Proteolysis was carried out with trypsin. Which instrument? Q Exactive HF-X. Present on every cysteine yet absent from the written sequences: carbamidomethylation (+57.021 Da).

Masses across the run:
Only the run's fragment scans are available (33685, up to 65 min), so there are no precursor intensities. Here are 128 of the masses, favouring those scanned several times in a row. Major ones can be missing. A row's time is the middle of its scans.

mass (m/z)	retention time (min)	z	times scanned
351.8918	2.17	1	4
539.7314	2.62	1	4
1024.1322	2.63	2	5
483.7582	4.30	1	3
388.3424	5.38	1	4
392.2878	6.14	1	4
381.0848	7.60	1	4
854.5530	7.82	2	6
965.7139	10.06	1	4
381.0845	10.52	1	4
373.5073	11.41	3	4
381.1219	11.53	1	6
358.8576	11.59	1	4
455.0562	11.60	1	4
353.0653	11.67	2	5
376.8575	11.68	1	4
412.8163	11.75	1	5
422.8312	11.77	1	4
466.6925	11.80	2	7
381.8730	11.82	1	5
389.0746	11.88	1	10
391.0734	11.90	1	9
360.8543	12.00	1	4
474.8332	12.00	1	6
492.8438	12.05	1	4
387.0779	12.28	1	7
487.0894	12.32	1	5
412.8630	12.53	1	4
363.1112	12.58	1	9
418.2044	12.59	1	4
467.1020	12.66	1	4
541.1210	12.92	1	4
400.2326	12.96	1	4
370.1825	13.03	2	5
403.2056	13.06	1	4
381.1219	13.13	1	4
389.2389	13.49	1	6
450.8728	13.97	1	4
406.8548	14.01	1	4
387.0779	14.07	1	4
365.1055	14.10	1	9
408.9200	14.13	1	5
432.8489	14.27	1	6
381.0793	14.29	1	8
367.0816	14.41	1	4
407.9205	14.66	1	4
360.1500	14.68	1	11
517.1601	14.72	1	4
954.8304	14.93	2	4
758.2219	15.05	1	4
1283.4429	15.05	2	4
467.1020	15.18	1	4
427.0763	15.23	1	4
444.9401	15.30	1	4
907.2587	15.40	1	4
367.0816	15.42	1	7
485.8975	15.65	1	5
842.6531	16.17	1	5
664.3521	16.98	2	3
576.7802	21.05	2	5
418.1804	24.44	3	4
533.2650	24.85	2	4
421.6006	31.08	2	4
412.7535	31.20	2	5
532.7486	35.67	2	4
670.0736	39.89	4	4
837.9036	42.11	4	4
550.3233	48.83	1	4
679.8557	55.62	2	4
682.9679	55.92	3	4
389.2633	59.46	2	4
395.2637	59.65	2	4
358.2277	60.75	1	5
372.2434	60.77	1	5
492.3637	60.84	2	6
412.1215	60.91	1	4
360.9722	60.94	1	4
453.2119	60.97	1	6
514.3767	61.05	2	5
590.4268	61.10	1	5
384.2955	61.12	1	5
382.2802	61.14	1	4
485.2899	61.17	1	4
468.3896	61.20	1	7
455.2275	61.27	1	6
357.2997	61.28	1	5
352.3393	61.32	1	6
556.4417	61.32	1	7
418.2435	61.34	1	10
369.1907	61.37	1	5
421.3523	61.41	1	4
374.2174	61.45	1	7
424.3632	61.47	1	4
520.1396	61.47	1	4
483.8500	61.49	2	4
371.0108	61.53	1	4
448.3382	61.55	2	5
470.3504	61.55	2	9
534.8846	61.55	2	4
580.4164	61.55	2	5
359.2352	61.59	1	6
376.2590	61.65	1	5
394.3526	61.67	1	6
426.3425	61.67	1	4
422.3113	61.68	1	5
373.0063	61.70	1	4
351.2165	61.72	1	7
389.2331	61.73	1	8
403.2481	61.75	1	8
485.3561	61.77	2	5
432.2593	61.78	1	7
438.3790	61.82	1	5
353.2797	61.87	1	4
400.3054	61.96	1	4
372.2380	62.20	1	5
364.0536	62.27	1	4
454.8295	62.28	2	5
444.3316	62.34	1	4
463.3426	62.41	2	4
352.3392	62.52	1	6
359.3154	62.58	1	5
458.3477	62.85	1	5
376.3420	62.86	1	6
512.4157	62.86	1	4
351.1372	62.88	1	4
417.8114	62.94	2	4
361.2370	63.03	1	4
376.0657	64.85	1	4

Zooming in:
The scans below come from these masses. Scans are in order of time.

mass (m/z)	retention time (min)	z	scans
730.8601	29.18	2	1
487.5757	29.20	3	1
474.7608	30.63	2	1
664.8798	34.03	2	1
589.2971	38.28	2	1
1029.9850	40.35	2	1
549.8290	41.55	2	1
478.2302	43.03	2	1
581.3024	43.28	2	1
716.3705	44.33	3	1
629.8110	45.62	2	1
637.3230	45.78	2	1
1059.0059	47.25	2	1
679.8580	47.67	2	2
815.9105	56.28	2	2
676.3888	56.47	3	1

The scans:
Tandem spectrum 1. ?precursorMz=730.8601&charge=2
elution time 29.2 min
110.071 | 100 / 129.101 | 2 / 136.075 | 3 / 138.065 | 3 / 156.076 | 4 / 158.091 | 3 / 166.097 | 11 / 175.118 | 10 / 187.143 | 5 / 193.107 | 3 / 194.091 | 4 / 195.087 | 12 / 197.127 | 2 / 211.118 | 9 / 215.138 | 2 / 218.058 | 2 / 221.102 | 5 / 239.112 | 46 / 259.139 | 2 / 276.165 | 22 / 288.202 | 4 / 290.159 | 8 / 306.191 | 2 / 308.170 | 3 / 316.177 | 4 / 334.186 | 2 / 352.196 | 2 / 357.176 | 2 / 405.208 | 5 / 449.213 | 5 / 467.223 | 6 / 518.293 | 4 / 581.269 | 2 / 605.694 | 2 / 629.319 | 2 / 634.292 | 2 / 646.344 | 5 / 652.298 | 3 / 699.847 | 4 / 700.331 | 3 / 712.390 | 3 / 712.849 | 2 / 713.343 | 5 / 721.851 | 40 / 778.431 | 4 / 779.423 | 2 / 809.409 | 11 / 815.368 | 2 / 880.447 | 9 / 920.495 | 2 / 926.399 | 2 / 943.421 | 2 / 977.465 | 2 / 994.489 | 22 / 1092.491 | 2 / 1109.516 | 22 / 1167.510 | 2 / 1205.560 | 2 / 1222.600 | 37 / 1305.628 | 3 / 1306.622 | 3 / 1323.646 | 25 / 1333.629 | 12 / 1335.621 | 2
Match: HTLDNAYQLETR, 0.99
Annotated peaks: 110.071 is H immonium, 136.075 is Y immonium, 158.091 is y1-17, 175.118 is y1, 187.143 is int TL-28, 197.127 is int TL-18, 211.118 is a2, 215.138 is int TL, 221.102 is b2-18, 239.112 is b2, 259.139 is y2-17, 276.165 is y2, 334.186 is b3-18, 352.196 is b3, 405.208 is y3, 449.213 is b4-18, 467.223 is b4, 518.293 is y4, 581.269 is b5, 629.319 is y5-17, 634.292 is b6-18, 646.344 is y5, 652.298 is b6, 721.851 is prec-18^2+, 809.409 is y6, 815.368 is b7, 880.447 is y7, 926.399 is b8-17, 943.421 is b8, 977.465 is y8-17, 994.489 is y8, 1092.491 is y9-17, 1109.516 is y9, 1222.600 is y10, 1305.628 is y11-18, 1306.622 is y11-17, 1323.646 is y11

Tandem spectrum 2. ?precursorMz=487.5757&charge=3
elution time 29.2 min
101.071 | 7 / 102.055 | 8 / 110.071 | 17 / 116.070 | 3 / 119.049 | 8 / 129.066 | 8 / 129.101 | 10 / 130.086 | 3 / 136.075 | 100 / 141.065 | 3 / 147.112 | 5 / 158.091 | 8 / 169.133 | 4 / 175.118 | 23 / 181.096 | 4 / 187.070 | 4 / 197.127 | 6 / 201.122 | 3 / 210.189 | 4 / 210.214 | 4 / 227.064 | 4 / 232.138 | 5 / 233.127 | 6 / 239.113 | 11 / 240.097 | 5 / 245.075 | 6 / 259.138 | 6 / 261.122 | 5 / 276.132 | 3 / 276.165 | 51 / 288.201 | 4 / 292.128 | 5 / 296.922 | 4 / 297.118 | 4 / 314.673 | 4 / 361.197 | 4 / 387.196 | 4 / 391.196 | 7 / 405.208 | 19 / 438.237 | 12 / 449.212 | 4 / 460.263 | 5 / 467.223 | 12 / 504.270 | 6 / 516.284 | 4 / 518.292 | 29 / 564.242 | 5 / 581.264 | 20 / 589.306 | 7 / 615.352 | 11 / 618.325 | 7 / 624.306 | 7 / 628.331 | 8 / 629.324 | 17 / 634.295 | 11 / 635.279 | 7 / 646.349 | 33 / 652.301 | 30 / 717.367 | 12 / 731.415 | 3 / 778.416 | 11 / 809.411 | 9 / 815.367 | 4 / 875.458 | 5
The same neutral mass as scan 1, in a different charge state and at about the same time. The peaks in common include scan 1's b6, b7, y1, y2, y3, y4, y5 and y6.
Match: HTLDNAYQLETR, 0.99
Annotated peaks: 101.071 is Q immonium, 102.055 is E immonium, 110.071 is H immonium, 136.075 is Y immonium, 158.091 is y1-17, 175.118 is y1, 239.113 is b2, 259.138 is y2-17, 276.165 is y2, 292.128 is int YQ, 314.673 is y5-18^2+, 387.196 is y3-18, 405.208 is y3, 449.212 is b4-18, 467.223 is b4, 518.292 is y4, 564.242 is b5-17, 581.264 is b5, 624.306 is a6, 629.324 is y5-17, 634.295 is b6-18, 635.279 is b6-17, 646.349 is y5, 652.301 is b6, 809.411 is y6, 815.367 is b7

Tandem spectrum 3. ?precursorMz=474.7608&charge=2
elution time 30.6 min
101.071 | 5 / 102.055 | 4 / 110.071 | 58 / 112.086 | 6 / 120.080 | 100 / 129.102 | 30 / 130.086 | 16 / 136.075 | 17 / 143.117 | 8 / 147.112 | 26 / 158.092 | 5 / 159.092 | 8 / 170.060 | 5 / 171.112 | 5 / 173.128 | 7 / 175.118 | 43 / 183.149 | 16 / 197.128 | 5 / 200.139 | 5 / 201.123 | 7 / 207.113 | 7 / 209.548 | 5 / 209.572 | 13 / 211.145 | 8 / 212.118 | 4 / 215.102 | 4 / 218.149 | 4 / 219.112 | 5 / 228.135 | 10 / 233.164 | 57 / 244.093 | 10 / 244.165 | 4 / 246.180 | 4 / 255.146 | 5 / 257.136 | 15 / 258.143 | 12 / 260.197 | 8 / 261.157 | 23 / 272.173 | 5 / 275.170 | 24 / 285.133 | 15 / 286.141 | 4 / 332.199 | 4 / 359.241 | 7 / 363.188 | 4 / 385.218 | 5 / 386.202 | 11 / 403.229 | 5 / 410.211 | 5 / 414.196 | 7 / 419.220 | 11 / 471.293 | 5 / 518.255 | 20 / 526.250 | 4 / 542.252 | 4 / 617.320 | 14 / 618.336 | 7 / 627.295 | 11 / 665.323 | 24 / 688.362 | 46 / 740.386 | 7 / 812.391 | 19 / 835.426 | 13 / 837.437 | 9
Match: LFAVDQQK, 0.99
Annotated peaks: 101.071 is Q immonium, 120.080 is F immonium, 129.102 is y1-18, 130.086 is y1-17, 143.117 is int AV-28, 147.112 is y1, 171.112 is int AV, 215.102 is int VD, 219.112 is int FA, 233.164 is a2, 244.093 is int DQ, 258.143 is y2-17, 261.157 is b2, 275.170 is y2, 286.141 is int AVD, 332.199 is b3, 385.218 is y3-18, 386.202 is y3-17, 403.229 is y3, 414.196 is int AVDQ, 518.255 is y4, 617.320 is y5, 688.362 is y6, 835.426 is y7

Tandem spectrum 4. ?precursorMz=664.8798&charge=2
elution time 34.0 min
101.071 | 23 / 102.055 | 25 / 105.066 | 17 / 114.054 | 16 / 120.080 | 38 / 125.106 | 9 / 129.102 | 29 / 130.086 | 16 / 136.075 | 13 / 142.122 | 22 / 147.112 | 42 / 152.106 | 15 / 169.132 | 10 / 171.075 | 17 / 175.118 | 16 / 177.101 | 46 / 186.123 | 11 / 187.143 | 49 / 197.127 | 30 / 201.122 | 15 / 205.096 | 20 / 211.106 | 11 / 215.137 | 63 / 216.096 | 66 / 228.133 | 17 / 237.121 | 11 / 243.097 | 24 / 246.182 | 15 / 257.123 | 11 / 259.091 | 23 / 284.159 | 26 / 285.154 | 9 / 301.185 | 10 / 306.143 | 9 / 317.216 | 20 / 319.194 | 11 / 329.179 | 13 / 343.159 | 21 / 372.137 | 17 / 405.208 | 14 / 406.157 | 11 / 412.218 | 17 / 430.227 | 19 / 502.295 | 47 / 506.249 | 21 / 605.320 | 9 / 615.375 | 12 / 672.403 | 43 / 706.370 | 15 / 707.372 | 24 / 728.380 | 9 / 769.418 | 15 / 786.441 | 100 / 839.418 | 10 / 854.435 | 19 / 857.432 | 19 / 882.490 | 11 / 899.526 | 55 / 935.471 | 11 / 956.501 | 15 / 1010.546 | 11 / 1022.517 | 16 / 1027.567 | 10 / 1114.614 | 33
Match: LTSQINGLGQAVK, 0.99
Annotated peaks: 101.071 is Q immonium, 129.102 is y1-18, 130.086 is y1-17, 147.112 is y1, 187.143 is a2, 197.127 is b2-18, 215.137 is b2, 216.096 is int SQ, 228.133 is int IN, 246.182 is y2, 257.123 is int GQA, 284.159 is b3-18, 285.154 is int ING, 317.216 is y3, 329.179 is int SQI, 412.218 is b4-18, 430.227 is b4, 502.295 is y5, 615.375 is y6, 672.403 is y7, 769.418 is y8-17, 786.441 is y8, 899.526 is y9, 1114.614 is y11
Likely interfering peptide: GFTSDITVTSNGK [z=2] - 205.096 is b2, 306.143 is b3, 405.208 is y4, 605.320 is y6, 706.370 is y7

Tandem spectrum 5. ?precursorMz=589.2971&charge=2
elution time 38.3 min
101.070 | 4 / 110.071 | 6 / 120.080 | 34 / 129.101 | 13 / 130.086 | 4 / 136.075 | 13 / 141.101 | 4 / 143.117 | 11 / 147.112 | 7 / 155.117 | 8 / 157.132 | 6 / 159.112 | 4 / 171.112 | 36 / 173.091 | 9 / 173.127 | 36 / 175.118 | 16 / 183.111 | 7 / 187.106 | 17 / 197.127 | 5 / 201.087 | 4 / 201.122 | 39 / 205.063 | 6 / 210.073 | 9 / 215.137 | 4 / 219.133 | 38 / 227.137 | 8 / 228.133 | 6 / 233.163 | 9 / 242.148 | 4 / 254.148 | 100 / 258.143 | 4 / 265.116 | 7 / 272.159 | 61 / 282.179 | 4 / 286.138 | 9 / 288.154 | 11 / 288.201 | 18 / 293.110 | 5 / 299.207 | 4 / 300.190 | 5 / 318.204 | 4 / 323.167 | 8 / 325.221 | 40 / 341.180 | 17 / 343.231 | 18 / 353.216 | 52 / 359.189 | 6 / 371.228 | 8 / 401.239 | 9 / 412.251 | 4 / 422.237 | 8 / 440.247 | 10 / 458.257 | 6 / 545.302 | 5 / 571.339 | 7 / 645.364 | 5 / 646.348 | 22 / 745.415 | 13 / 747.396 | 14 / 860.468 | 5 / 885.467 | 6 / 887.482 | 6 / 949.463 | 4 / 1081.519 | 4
Match: DLGM(+15.99)VTAADLR, 0.90
Annotated peaks: 175.118 is y1, 201.122 is a2, 258.143 is a3, 286.138 is b3, 288.201 is y2, 545.302 is y5, 646.348 is y6, 745.415 is y7, 885.467 is y9-64, 949.463 is y9

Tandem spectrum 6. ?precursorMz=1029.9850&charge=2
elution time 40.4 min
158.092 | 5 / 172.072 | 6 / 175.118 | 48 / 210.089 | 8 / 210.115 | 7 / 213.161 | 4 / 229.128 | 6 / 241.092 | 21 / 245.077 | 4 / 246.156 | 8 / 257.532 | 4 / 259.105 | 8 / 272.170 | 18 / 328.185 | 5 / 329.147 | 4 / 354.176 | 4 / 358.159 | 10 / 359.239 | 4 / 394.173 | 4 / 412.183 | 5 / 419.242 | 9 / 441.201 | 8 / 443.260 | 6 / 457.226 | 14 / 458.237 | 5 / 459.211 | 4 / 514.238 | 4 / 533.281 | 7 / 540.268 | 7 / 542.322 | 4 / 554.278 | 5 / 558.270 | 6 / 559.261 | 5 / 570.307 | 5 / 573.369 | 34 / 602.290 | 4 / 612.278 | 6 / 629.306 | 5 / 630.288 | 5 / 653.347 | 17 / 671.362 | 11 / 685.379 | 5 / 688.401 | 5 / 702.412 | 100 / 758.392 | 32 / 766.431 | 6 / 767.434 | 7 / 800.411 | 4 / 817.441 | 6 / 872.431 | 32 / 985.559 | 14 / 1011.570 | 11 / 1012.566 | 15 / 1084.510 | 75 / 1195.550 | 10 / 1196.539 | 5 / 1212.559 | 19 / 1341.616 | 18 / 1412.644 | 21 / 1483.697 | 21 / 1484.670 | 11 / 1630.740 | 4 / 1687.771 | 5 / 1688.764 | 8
Match: NGSLGFAAEQPDNPQNFPR, 0.99
Annotated peaks: 158.092 is y1-17, 172.072 is b2, 175.118 is y1, 241.092 is b3-18, 259.105 is b3, 272.170 is y2, 329.147 is int AEQ, 354.176 is b4-18, 412.183 is b5-17, 419.242 is y3, 533.281 is y4, 558.270 is b6-18, 629.306 is b7-18, 630.288 is b7-17, 758.392 is y6, 872.431 is y7, 1084.510 is y9, 1195.550 is y10-17, 1212.559 is y10, 1341.616 is y11, 1412.644 is y12, 1483.697 is y13, 1630.740 is y14, 1687.771 is y15, 1688.764 is y15 iso1

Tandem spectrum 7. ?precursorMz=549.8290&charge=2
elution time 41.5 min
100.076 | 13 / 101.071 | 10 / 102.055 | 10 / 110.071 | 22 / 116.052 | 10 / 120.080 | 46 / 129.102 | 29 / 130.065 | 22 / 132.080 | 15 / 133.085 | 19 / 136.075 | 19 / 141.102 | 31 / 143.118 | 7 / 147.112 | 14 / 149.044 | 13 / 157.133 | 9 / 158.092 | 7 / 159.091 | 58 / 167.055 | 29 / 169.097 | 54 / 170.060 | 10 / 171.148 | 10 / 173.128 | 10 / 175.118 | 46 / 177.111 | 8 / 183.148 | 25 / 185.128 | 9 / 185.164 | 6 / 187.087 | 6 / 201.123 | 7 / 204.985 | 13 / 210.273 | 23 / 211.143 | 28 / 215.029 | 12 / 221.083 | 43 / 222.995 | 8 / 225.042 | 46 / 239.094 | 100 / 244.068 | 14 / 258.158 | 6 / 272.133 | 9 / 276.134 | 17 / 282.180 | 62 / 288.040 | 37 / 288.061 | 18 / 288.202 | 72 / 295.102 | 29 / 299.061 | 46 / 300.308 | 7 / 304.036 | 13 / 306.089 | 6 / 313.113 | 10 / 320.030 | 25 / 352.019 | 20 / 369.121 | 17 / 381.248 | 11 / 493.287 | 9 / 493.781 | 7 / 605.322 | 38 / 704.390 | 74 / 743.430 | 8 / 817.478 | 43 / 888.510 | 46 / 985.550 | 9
Match: LPAIVTTDLR, 0.99
Annotated peaks: 158.092 is y1-17, 175.118 is y1, 183.148 is a2, 211.143 is b2, 282.180 is b3, 288.202 is y2, 381.248 is int PAIV, 493.287 is y9^2+, 605.322 is y5, 704.390 is y6, 817.478 is y7, 888.510 is y8

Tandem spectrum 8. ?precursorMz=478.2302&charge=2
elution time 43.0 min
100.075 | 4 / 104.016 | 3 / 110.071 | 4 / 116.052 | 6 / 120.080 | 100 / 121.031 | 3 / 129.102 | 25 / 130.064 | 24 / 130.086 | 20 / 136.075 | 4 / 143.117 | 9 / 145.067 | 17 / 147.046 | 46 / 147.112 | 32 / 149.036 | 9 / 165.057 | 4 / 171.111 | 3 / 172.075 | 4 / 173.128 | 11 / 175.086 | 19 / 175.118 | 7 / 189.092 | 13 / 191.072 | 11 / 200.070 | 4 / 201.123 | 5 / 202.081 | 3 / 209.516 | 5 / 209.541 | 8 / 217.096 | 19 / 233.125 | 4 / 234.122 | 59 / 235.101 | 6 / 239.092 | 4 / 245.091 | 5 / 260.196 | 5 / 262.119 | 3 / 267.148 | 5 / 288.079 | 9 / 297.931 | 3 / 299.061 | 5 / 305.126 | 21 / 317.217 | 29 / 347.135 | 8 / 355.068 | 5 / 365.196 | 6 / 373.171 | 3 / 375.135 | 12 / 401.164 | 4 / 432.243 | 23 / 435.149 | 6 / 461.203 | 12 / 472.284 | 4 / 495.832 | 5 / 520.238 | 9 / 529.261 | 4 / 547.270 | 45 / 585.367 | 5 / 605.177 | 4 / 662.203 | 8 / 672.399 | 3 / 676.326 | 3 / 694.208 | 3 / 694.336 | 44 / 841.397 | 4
Match: NFFDDGLK, 0.99
Annotated peaks: 120.080 is F immonium, 129.102 is y1-18, 130.086 is y1-17, 143.117 is int GL-28, 147.112 is y1, 171.111 is int GL, 234.122 is a2, 245.091 is b2-17, 260.196 is y2, 262.119 is b2, 288.079 is int DDG, 317.217 is y3, 401.164 is int DDGL, 432.243 is y4, 435.149 is int FDDG, 529.261 is y5-18, 547.270 is y5, 676.326 is y6-18, 694.336 is y6, 841.397 is y7

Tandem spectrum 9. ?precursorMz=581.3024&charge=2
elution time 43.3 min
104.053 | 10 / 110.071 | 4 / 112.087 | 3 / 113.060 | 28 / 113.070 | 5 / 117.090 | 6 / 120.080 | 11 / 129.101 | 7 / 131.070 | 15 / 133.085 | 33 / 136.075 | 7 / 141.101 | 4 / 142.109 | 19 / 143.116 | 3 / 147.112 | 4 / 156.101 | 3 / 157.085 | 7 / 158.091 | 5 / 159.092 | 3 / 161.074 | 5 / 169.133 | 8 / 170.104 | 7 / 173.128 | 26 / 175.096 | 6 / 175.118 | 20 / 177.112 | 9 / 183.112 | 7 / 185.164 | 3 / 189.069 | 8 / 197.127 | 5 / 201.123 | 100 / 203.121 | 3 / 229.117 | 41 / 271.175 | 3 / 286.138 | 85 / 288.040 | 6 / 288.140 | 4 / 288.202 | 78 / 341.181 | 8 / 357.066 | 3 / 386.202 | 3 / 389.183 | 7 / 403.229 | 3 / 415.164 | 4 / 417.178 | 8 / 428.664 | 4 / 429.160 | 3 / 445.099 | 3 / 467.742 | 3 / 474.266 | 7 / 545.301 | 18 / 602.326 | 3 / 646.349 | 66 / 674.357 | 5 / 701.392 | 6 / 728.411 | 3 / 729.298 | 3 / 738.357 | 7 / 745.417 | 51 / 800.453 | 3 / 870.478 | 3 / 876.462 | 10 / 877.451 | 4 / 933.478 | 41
Against scan 5, this peptide measures about 15.99 Da lighter. Shared peaks include that scan's b3, y1, y2, y5, y6 and y7. Shifted by that mass: that scan's y9 to 933.478.
Match: DLGMVTAADLR, 0.99
Annotated peaks: 104.053 is M immonium, 112.087 is R-17 immonium, 158.091 is y1-17, 161.074 is int GM-28, 175.118 is y1, 189.069 is int GM, 201.123 is a2, 229.117 is b2, 271.175 is y2-17, 286.138 is b3, 288.202 is y2, 386.202 is y3-17, 389.183 is a4, 403.229 is y3, 417.178 is b4, 474.266 is y4, 545.301 is y5, 646.349 is y6, 745.417 is y7, 876.462 is y8, 933.478 is y9

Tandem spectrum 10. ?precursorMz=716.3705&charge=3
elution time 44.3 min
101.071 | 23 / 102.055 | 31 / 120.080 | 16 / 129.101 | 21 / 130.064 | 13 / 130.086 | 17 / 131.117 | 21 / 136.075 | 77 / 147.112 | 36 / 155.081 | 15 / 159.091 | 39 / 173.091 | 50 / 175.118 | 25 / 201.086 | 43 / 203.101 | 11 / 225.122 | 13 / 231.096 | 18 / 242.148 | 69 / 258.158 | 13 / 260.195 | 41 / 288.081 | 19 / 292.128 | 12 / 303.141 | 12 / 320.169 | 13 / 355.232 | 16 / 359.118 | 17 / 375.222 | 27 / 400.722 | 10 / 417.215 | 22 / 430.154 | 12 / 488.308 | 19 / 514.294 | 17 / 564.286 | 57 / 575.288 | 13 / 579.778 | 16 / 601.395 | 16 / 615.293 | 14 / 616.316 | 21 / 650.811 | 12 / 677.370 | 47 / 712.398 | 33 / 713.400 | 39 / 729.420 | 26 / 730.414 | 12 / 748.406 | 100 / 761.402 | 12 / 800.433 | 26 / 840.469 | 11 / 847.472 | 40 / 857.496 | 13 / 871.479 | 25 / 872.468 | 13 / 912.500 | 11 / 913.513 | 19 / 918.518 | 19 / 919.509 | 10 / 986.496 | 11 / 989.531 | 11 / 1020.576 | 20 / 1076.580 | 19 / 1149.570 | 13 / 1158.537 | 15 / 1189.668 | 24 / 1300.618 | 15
Match: YRPAQLAAN(+0.98)GDAAVALFNQR, 0.98
Annotated peaks: 101.071 is Q immonium, 120.080 is F immonium, 136.075 is Y immonium, 175.118 is y1, 242.148 is int AAV, 288.081 is int N(+0.98)GD, 303.141 is b2-17, 320.169 is b2, 355.232 is int AVAL, 359.118 is int AN(+0.98)GD, 400.722 is b7^2+, 417.215 is y3, 564.286 is y4, 579.778 is b11^2+, 615.293 is b12^2+, 616.316 is b5, 650.811 is b13^2+, 677.370 is y5, 748.406 is y6, 800.433 is b7, 847.472 is y7, 871.479 is b8, 918.518 is y8, 986.496 is b9, 989.531 is y9, 1158.537 is b11, 1300.618 is b13

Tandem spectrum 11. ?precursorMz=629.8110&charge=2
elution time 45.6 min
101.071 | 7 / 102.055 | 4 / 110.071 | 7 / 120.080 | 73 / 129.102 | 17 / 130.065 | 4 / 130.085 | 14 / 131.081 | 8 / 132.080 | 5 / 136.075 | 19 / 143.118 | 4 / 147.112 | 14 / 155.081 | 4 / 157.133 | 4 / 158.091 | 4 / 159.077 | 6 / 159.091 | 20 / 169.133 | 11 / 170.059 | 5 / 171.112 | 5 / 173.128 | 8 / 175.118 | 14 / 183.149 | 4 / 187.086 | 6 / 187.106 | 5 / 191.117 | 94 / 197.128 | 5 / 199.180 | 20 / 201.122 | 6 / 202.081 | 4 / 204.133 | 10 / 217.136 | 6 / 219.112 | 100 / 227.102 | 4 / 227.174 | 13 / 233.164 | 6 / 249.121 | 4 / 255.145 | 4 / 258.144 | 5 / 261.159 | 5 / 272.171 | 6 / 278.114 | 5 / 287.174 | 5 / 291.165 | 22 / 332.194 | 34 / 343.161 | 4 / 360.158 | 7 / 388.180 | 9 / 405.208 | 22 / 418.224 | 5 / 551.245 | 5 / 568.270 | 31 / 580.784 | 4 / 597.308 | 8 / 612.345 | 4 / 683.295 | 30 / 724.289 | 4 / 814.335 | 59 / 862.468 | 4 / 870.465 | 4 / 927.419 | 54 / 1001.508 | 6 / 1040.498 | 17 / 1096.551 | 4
Match: AFILMDYNSGK, 0.99
Annotated peaks: 120.080 is F immonium, 129.102 is y1-18, 130.085 is y1-17, 136.075 is Y immonium, 147.112 is y1, 187.106 is y2-17, 191.117 is a2, 199.180 is int IL-28, 202.081 is int NS, 204.133 is y2, 219.112 is b2, 227.174 is int IL, 233.164 is int FI-28, 261.159 is int FI, 278.114 is int YN, 291.165 is y3, 332.194 is b3, 360.158 is int LMD, 388.180 is y4-17, 405.208 is y4, 551.245 is y5-17, 568.270 is y5, 683.295 is y6, 814.335 is y7, 927.419 is y8, 1040.498 is y9

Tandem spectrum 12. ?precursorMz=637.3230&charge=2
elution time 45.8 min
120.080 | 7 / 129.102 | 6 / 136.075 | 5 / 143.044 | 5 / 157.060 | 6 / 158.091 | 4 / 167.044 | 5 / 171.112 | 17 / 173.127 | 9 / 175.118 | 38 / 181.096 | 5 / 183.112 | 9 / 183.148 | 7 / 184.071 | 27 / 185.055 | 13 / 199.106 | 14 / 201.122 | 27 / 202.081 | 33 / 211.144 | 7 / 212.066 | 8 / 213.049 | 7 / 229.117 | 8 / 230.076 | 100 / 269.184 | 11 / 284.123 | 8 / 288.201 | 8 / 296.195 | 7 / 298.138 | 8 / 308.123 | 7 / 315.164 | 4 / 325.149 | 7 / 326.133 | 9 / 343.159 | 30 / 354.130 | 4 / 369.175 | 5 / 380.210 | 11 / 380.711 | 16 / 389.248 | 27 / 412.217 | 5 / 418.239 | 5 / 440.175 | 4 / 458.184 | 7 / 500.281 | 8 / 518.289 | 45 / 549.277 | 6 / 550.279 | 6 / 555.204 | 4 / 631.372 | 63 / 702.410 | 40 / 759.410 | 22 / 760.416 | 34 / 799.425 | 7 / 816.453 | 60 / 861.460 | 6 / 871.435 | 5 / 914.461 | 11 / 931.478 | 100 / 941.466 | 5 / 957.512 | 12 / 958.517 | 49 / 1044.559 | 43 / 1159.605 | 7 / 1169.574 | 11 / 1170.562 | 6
Match: NDLDNALETLR, 0.99
Annotated peaks: 158.091 is y1-17, 175.118 is y1, 202.081 is a2, 212.066 is b2-18, 213.049 is b2-17, 229.117 is int DL, 230.076 is b2, 288.201 is y2, 315.164 is a3, 325.149 is b3-18, 326.133 is b3-17, 343.159 is b3, 389.248 is y3, 440.175 is b4-18, 458.184 is b4, 500.281 is y4-18, 518.289 is y4, 555.204 is b5-17, 631.372 is y5, 702.410 is y6, 799.425 is y7-17, 816.453 is y7, 931.478 is y8, 1044.559 is y9
Likely interfering peptide: ISLPTPIMSGVR [z=2] - 201.122 is b2, 418.239 is y4, 549.277 is y5, 759.410 is y7, 957.512 is y9

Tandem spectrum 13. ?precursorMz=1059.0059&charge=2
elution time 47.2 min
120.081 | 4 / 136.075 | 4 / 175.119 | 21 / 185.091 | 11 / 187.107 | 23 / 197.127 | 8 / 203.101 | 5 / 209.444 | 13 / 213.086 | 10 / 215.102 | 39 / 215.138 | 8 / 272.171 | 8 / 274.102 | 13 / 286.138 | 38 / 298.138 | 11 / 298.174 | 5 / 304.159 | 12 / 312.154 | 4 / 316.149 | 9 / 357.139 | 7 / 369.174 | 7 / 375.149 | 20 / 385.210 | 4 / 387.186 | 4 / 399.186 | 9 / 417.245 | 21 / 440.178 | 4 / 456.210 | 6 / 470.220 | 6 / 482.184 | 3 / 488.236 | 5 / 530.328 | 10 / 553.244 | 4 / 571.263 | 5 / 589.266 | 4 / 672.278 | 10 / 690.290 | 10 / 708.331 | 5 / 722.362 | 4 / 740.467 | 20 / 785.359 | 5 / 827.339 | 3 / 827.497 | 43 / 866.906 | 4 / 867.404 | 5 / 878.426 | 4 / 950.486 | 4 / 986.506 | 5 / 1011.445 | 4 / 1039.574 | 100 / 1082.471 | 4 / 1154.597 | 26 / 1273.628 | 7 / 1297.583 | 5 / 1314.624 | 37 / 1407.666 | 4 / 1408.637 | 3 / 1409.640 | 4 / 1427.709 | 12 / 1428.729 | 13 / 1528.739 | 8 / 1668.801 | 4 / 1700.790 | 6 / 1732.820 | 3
Match: DVTTGDTLCDPDSPIILER, 0.99
Annotated peaks: 175.119 is y1, 185.091 is int SP, 187.107 is a2, 197.127 is int TL-18, 203.101 is int TT, 213.086 is int DP, 215.102 is b2, 215.138 is int TL, 274.102 is int TGD, 298.138 is b3-18, 298.174 is int SPI, 304.159 is y2, 316.149 is b3, 375.149 is int TTGD, 387.186 is int GDTL, 399.186 is b4-18, 417.245 is y3, 456.210 is b5-18, 530.328 is y4, 672.278 is b7-18, 690.290 is b7, 740.467 is y6, 785.359 is b8-18, 827.497 is y7, 1039.574 is y9, 1154.597 is y10, 1314.624 is y11, 1427.709 is y12, 1528.739 is y13

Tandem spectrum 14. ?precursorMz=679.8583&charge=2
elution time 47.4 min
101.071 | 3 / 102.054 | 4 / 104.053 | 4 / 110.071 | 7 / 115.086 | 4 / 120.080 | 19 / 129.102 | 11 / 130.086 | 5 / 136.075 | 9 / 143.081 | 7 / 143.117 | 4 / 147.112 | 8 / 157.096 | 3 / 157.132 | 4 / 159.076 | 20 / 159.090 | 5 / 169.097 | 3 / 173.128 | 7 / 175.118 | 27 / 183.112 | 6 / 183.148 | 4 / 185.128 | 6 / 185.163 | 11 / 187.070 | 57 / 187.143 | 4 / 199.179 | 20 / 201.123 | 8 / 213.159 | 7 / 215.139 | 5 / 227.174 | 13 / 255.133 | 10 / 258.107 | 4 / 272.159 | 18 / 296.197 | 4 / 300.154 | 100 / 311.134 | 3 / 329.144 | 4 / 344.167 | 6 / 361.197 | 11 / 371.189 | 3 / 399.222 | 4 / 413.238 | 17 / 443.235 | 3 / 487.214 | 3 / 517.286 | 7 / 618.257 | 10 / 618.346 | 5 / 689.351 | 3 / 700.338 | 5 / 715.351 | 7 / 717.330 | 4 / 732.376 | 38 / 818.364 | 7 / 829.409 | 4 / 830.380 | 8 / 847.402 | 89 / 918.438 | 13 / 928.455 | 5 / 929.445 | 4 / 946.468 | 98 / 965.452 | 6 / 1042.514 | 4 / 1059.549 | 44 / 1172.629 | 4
Match: DALLVDNTGVWR, 0.99
Annotated peaks: 129.102 is int GV-28, 157.096 is int GV, 157.132 is int AL-28, 159.076 is a2, 159.090 is W immonium, 175.118 is y1, 185.128 is int AL, 185.163 is int LV-28, 187.070 is b2, 199.179 is int LL-28, 213.159 is int LV, 227.174 is int LL, 272.159 is a3, 300.154 is b3, 329.144 is int VDN, 344.167 is y2-17, 361.197 is y2, 413.238 is b4, 443.235 is y3-17, 517.286 is y4, 715.351 is y6-17, 732.376 is y6, 830.380 is y7-17, 847.402 is y7, 928.455 is y8-18, 929.445 is y8-17, 946.468 is y8, 1059.549 is y9, 1172.629 is y10

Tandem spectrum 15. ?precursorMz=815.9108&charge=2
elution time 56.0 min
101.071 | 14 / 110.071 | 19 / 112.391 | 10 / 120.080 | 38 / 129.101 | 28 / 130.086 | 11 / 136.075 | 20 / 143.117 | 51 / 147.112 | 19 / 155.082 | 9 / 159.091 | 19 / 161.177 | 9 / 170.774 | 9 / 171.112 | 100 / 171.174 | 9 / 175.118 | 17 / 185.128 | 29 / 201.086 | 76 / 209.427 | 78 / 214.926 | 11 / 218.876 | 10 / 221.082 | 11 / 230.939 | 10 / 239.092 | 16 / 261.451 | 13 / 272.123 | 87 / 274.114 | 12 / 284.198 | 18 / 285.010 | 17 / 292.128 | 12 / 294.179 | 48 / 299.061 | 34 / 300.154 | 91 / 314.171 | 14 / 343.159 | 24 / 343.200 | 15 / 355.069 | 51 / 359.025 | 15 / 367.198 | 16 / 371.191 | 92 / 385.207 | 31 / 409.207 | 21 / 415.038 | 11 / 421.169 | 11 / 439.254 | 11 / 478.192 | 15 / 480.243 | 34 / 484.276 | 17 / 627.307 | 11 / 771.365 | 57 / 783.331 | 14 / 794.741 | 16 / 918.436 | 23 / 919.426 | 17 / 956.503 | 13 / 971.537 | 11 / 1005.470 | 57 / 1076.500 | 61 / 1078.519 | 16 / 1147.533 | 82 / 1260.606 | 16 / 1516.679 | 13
Match: unknown

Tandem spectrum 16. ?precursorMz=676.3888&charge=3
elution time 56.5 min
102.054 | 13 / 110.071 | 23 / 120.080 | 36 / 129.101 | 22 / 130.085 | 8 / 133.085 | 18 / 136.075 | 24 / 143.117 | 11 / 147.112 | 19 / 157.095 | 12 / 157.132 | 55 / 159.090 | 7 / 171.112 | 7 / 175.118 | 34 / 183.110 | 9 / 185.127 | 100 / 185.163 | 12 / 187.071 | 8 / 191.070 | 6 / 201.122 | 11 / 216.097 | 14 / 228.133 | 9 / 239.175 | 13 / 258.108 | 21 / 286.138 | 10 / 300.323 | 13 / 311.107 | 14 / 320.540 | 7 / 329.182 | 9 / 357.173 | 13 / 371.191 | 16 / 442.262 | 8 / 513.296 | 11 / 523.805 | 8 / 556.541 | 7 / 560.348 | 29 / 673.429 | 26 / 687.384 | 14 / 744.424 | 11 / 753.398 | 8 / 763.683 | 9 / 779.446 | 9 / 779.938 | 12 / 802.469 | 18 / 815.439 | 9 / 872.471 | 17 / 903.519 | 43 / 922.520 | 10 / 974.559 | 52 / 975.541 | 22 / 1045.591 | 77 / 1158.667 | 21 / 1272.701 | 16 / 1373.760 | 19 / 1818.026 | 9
Match: LAVGEALTNLAATEIGSLKR, 0.99
Annotated peaks: 102.054 is E immonium, 129.101 is int VG-28, 143.117 is int AV-28, 157.095 is int VG, 157.132 is a2, 171.112 is int AV, 175.118 is y1, 183.110 is int SL-18, 185.127 is b2, 187.071 is int GE, 201.122 is int SL, 216.097 is int TN, 228.133 is int NL, 258.108 is int GEA, 286.138 is int VGE, 357.173 is int AVGE, 371.191 is int GEAL, 442.262 is int LTNL, 560.348 is y5, 673.429 is y6, 687.384 is y13^2+, 779.446 is y15^2+, 802.469 is y7, 872.471 is y17^2+, 903.519 is y8, 974.559 is y9, 1045.591 is y10, 1158.667 is y11, 1272.701 is y12, 1373.760 is y13

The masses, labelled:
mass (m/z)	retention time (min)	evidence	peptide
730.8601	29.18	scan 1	HTLDNAYQLETR
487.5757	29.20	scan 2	HTLDNAYQLETR
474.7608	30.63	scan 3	LFAVDQQK
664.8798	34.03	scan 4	LTSQINGLGQAVK
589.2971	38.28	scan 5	DLGM(+15.99)VTAADLR
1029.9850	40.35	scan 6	NGSLGFAAEQPDNPQNFPR
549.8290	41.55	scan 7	LPAIVTTDLR
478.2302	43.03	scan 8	NFFDDGLK
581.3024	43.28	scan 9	DLGMVTAADLR
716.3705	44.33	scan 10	YRPAQLAAN(+0.98)GDAAVALFNQR
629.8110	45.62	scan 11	AFILMDYNSGK
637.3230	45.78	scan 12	NDLDNALETLR
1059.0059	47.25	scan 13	DVTTGDTLCDPDSPIILER
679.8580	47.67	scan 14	DALLVDNTGVWR
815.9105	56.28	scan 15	not assigned
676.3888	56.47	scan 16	LAVGEALTNLAATEIGSLKR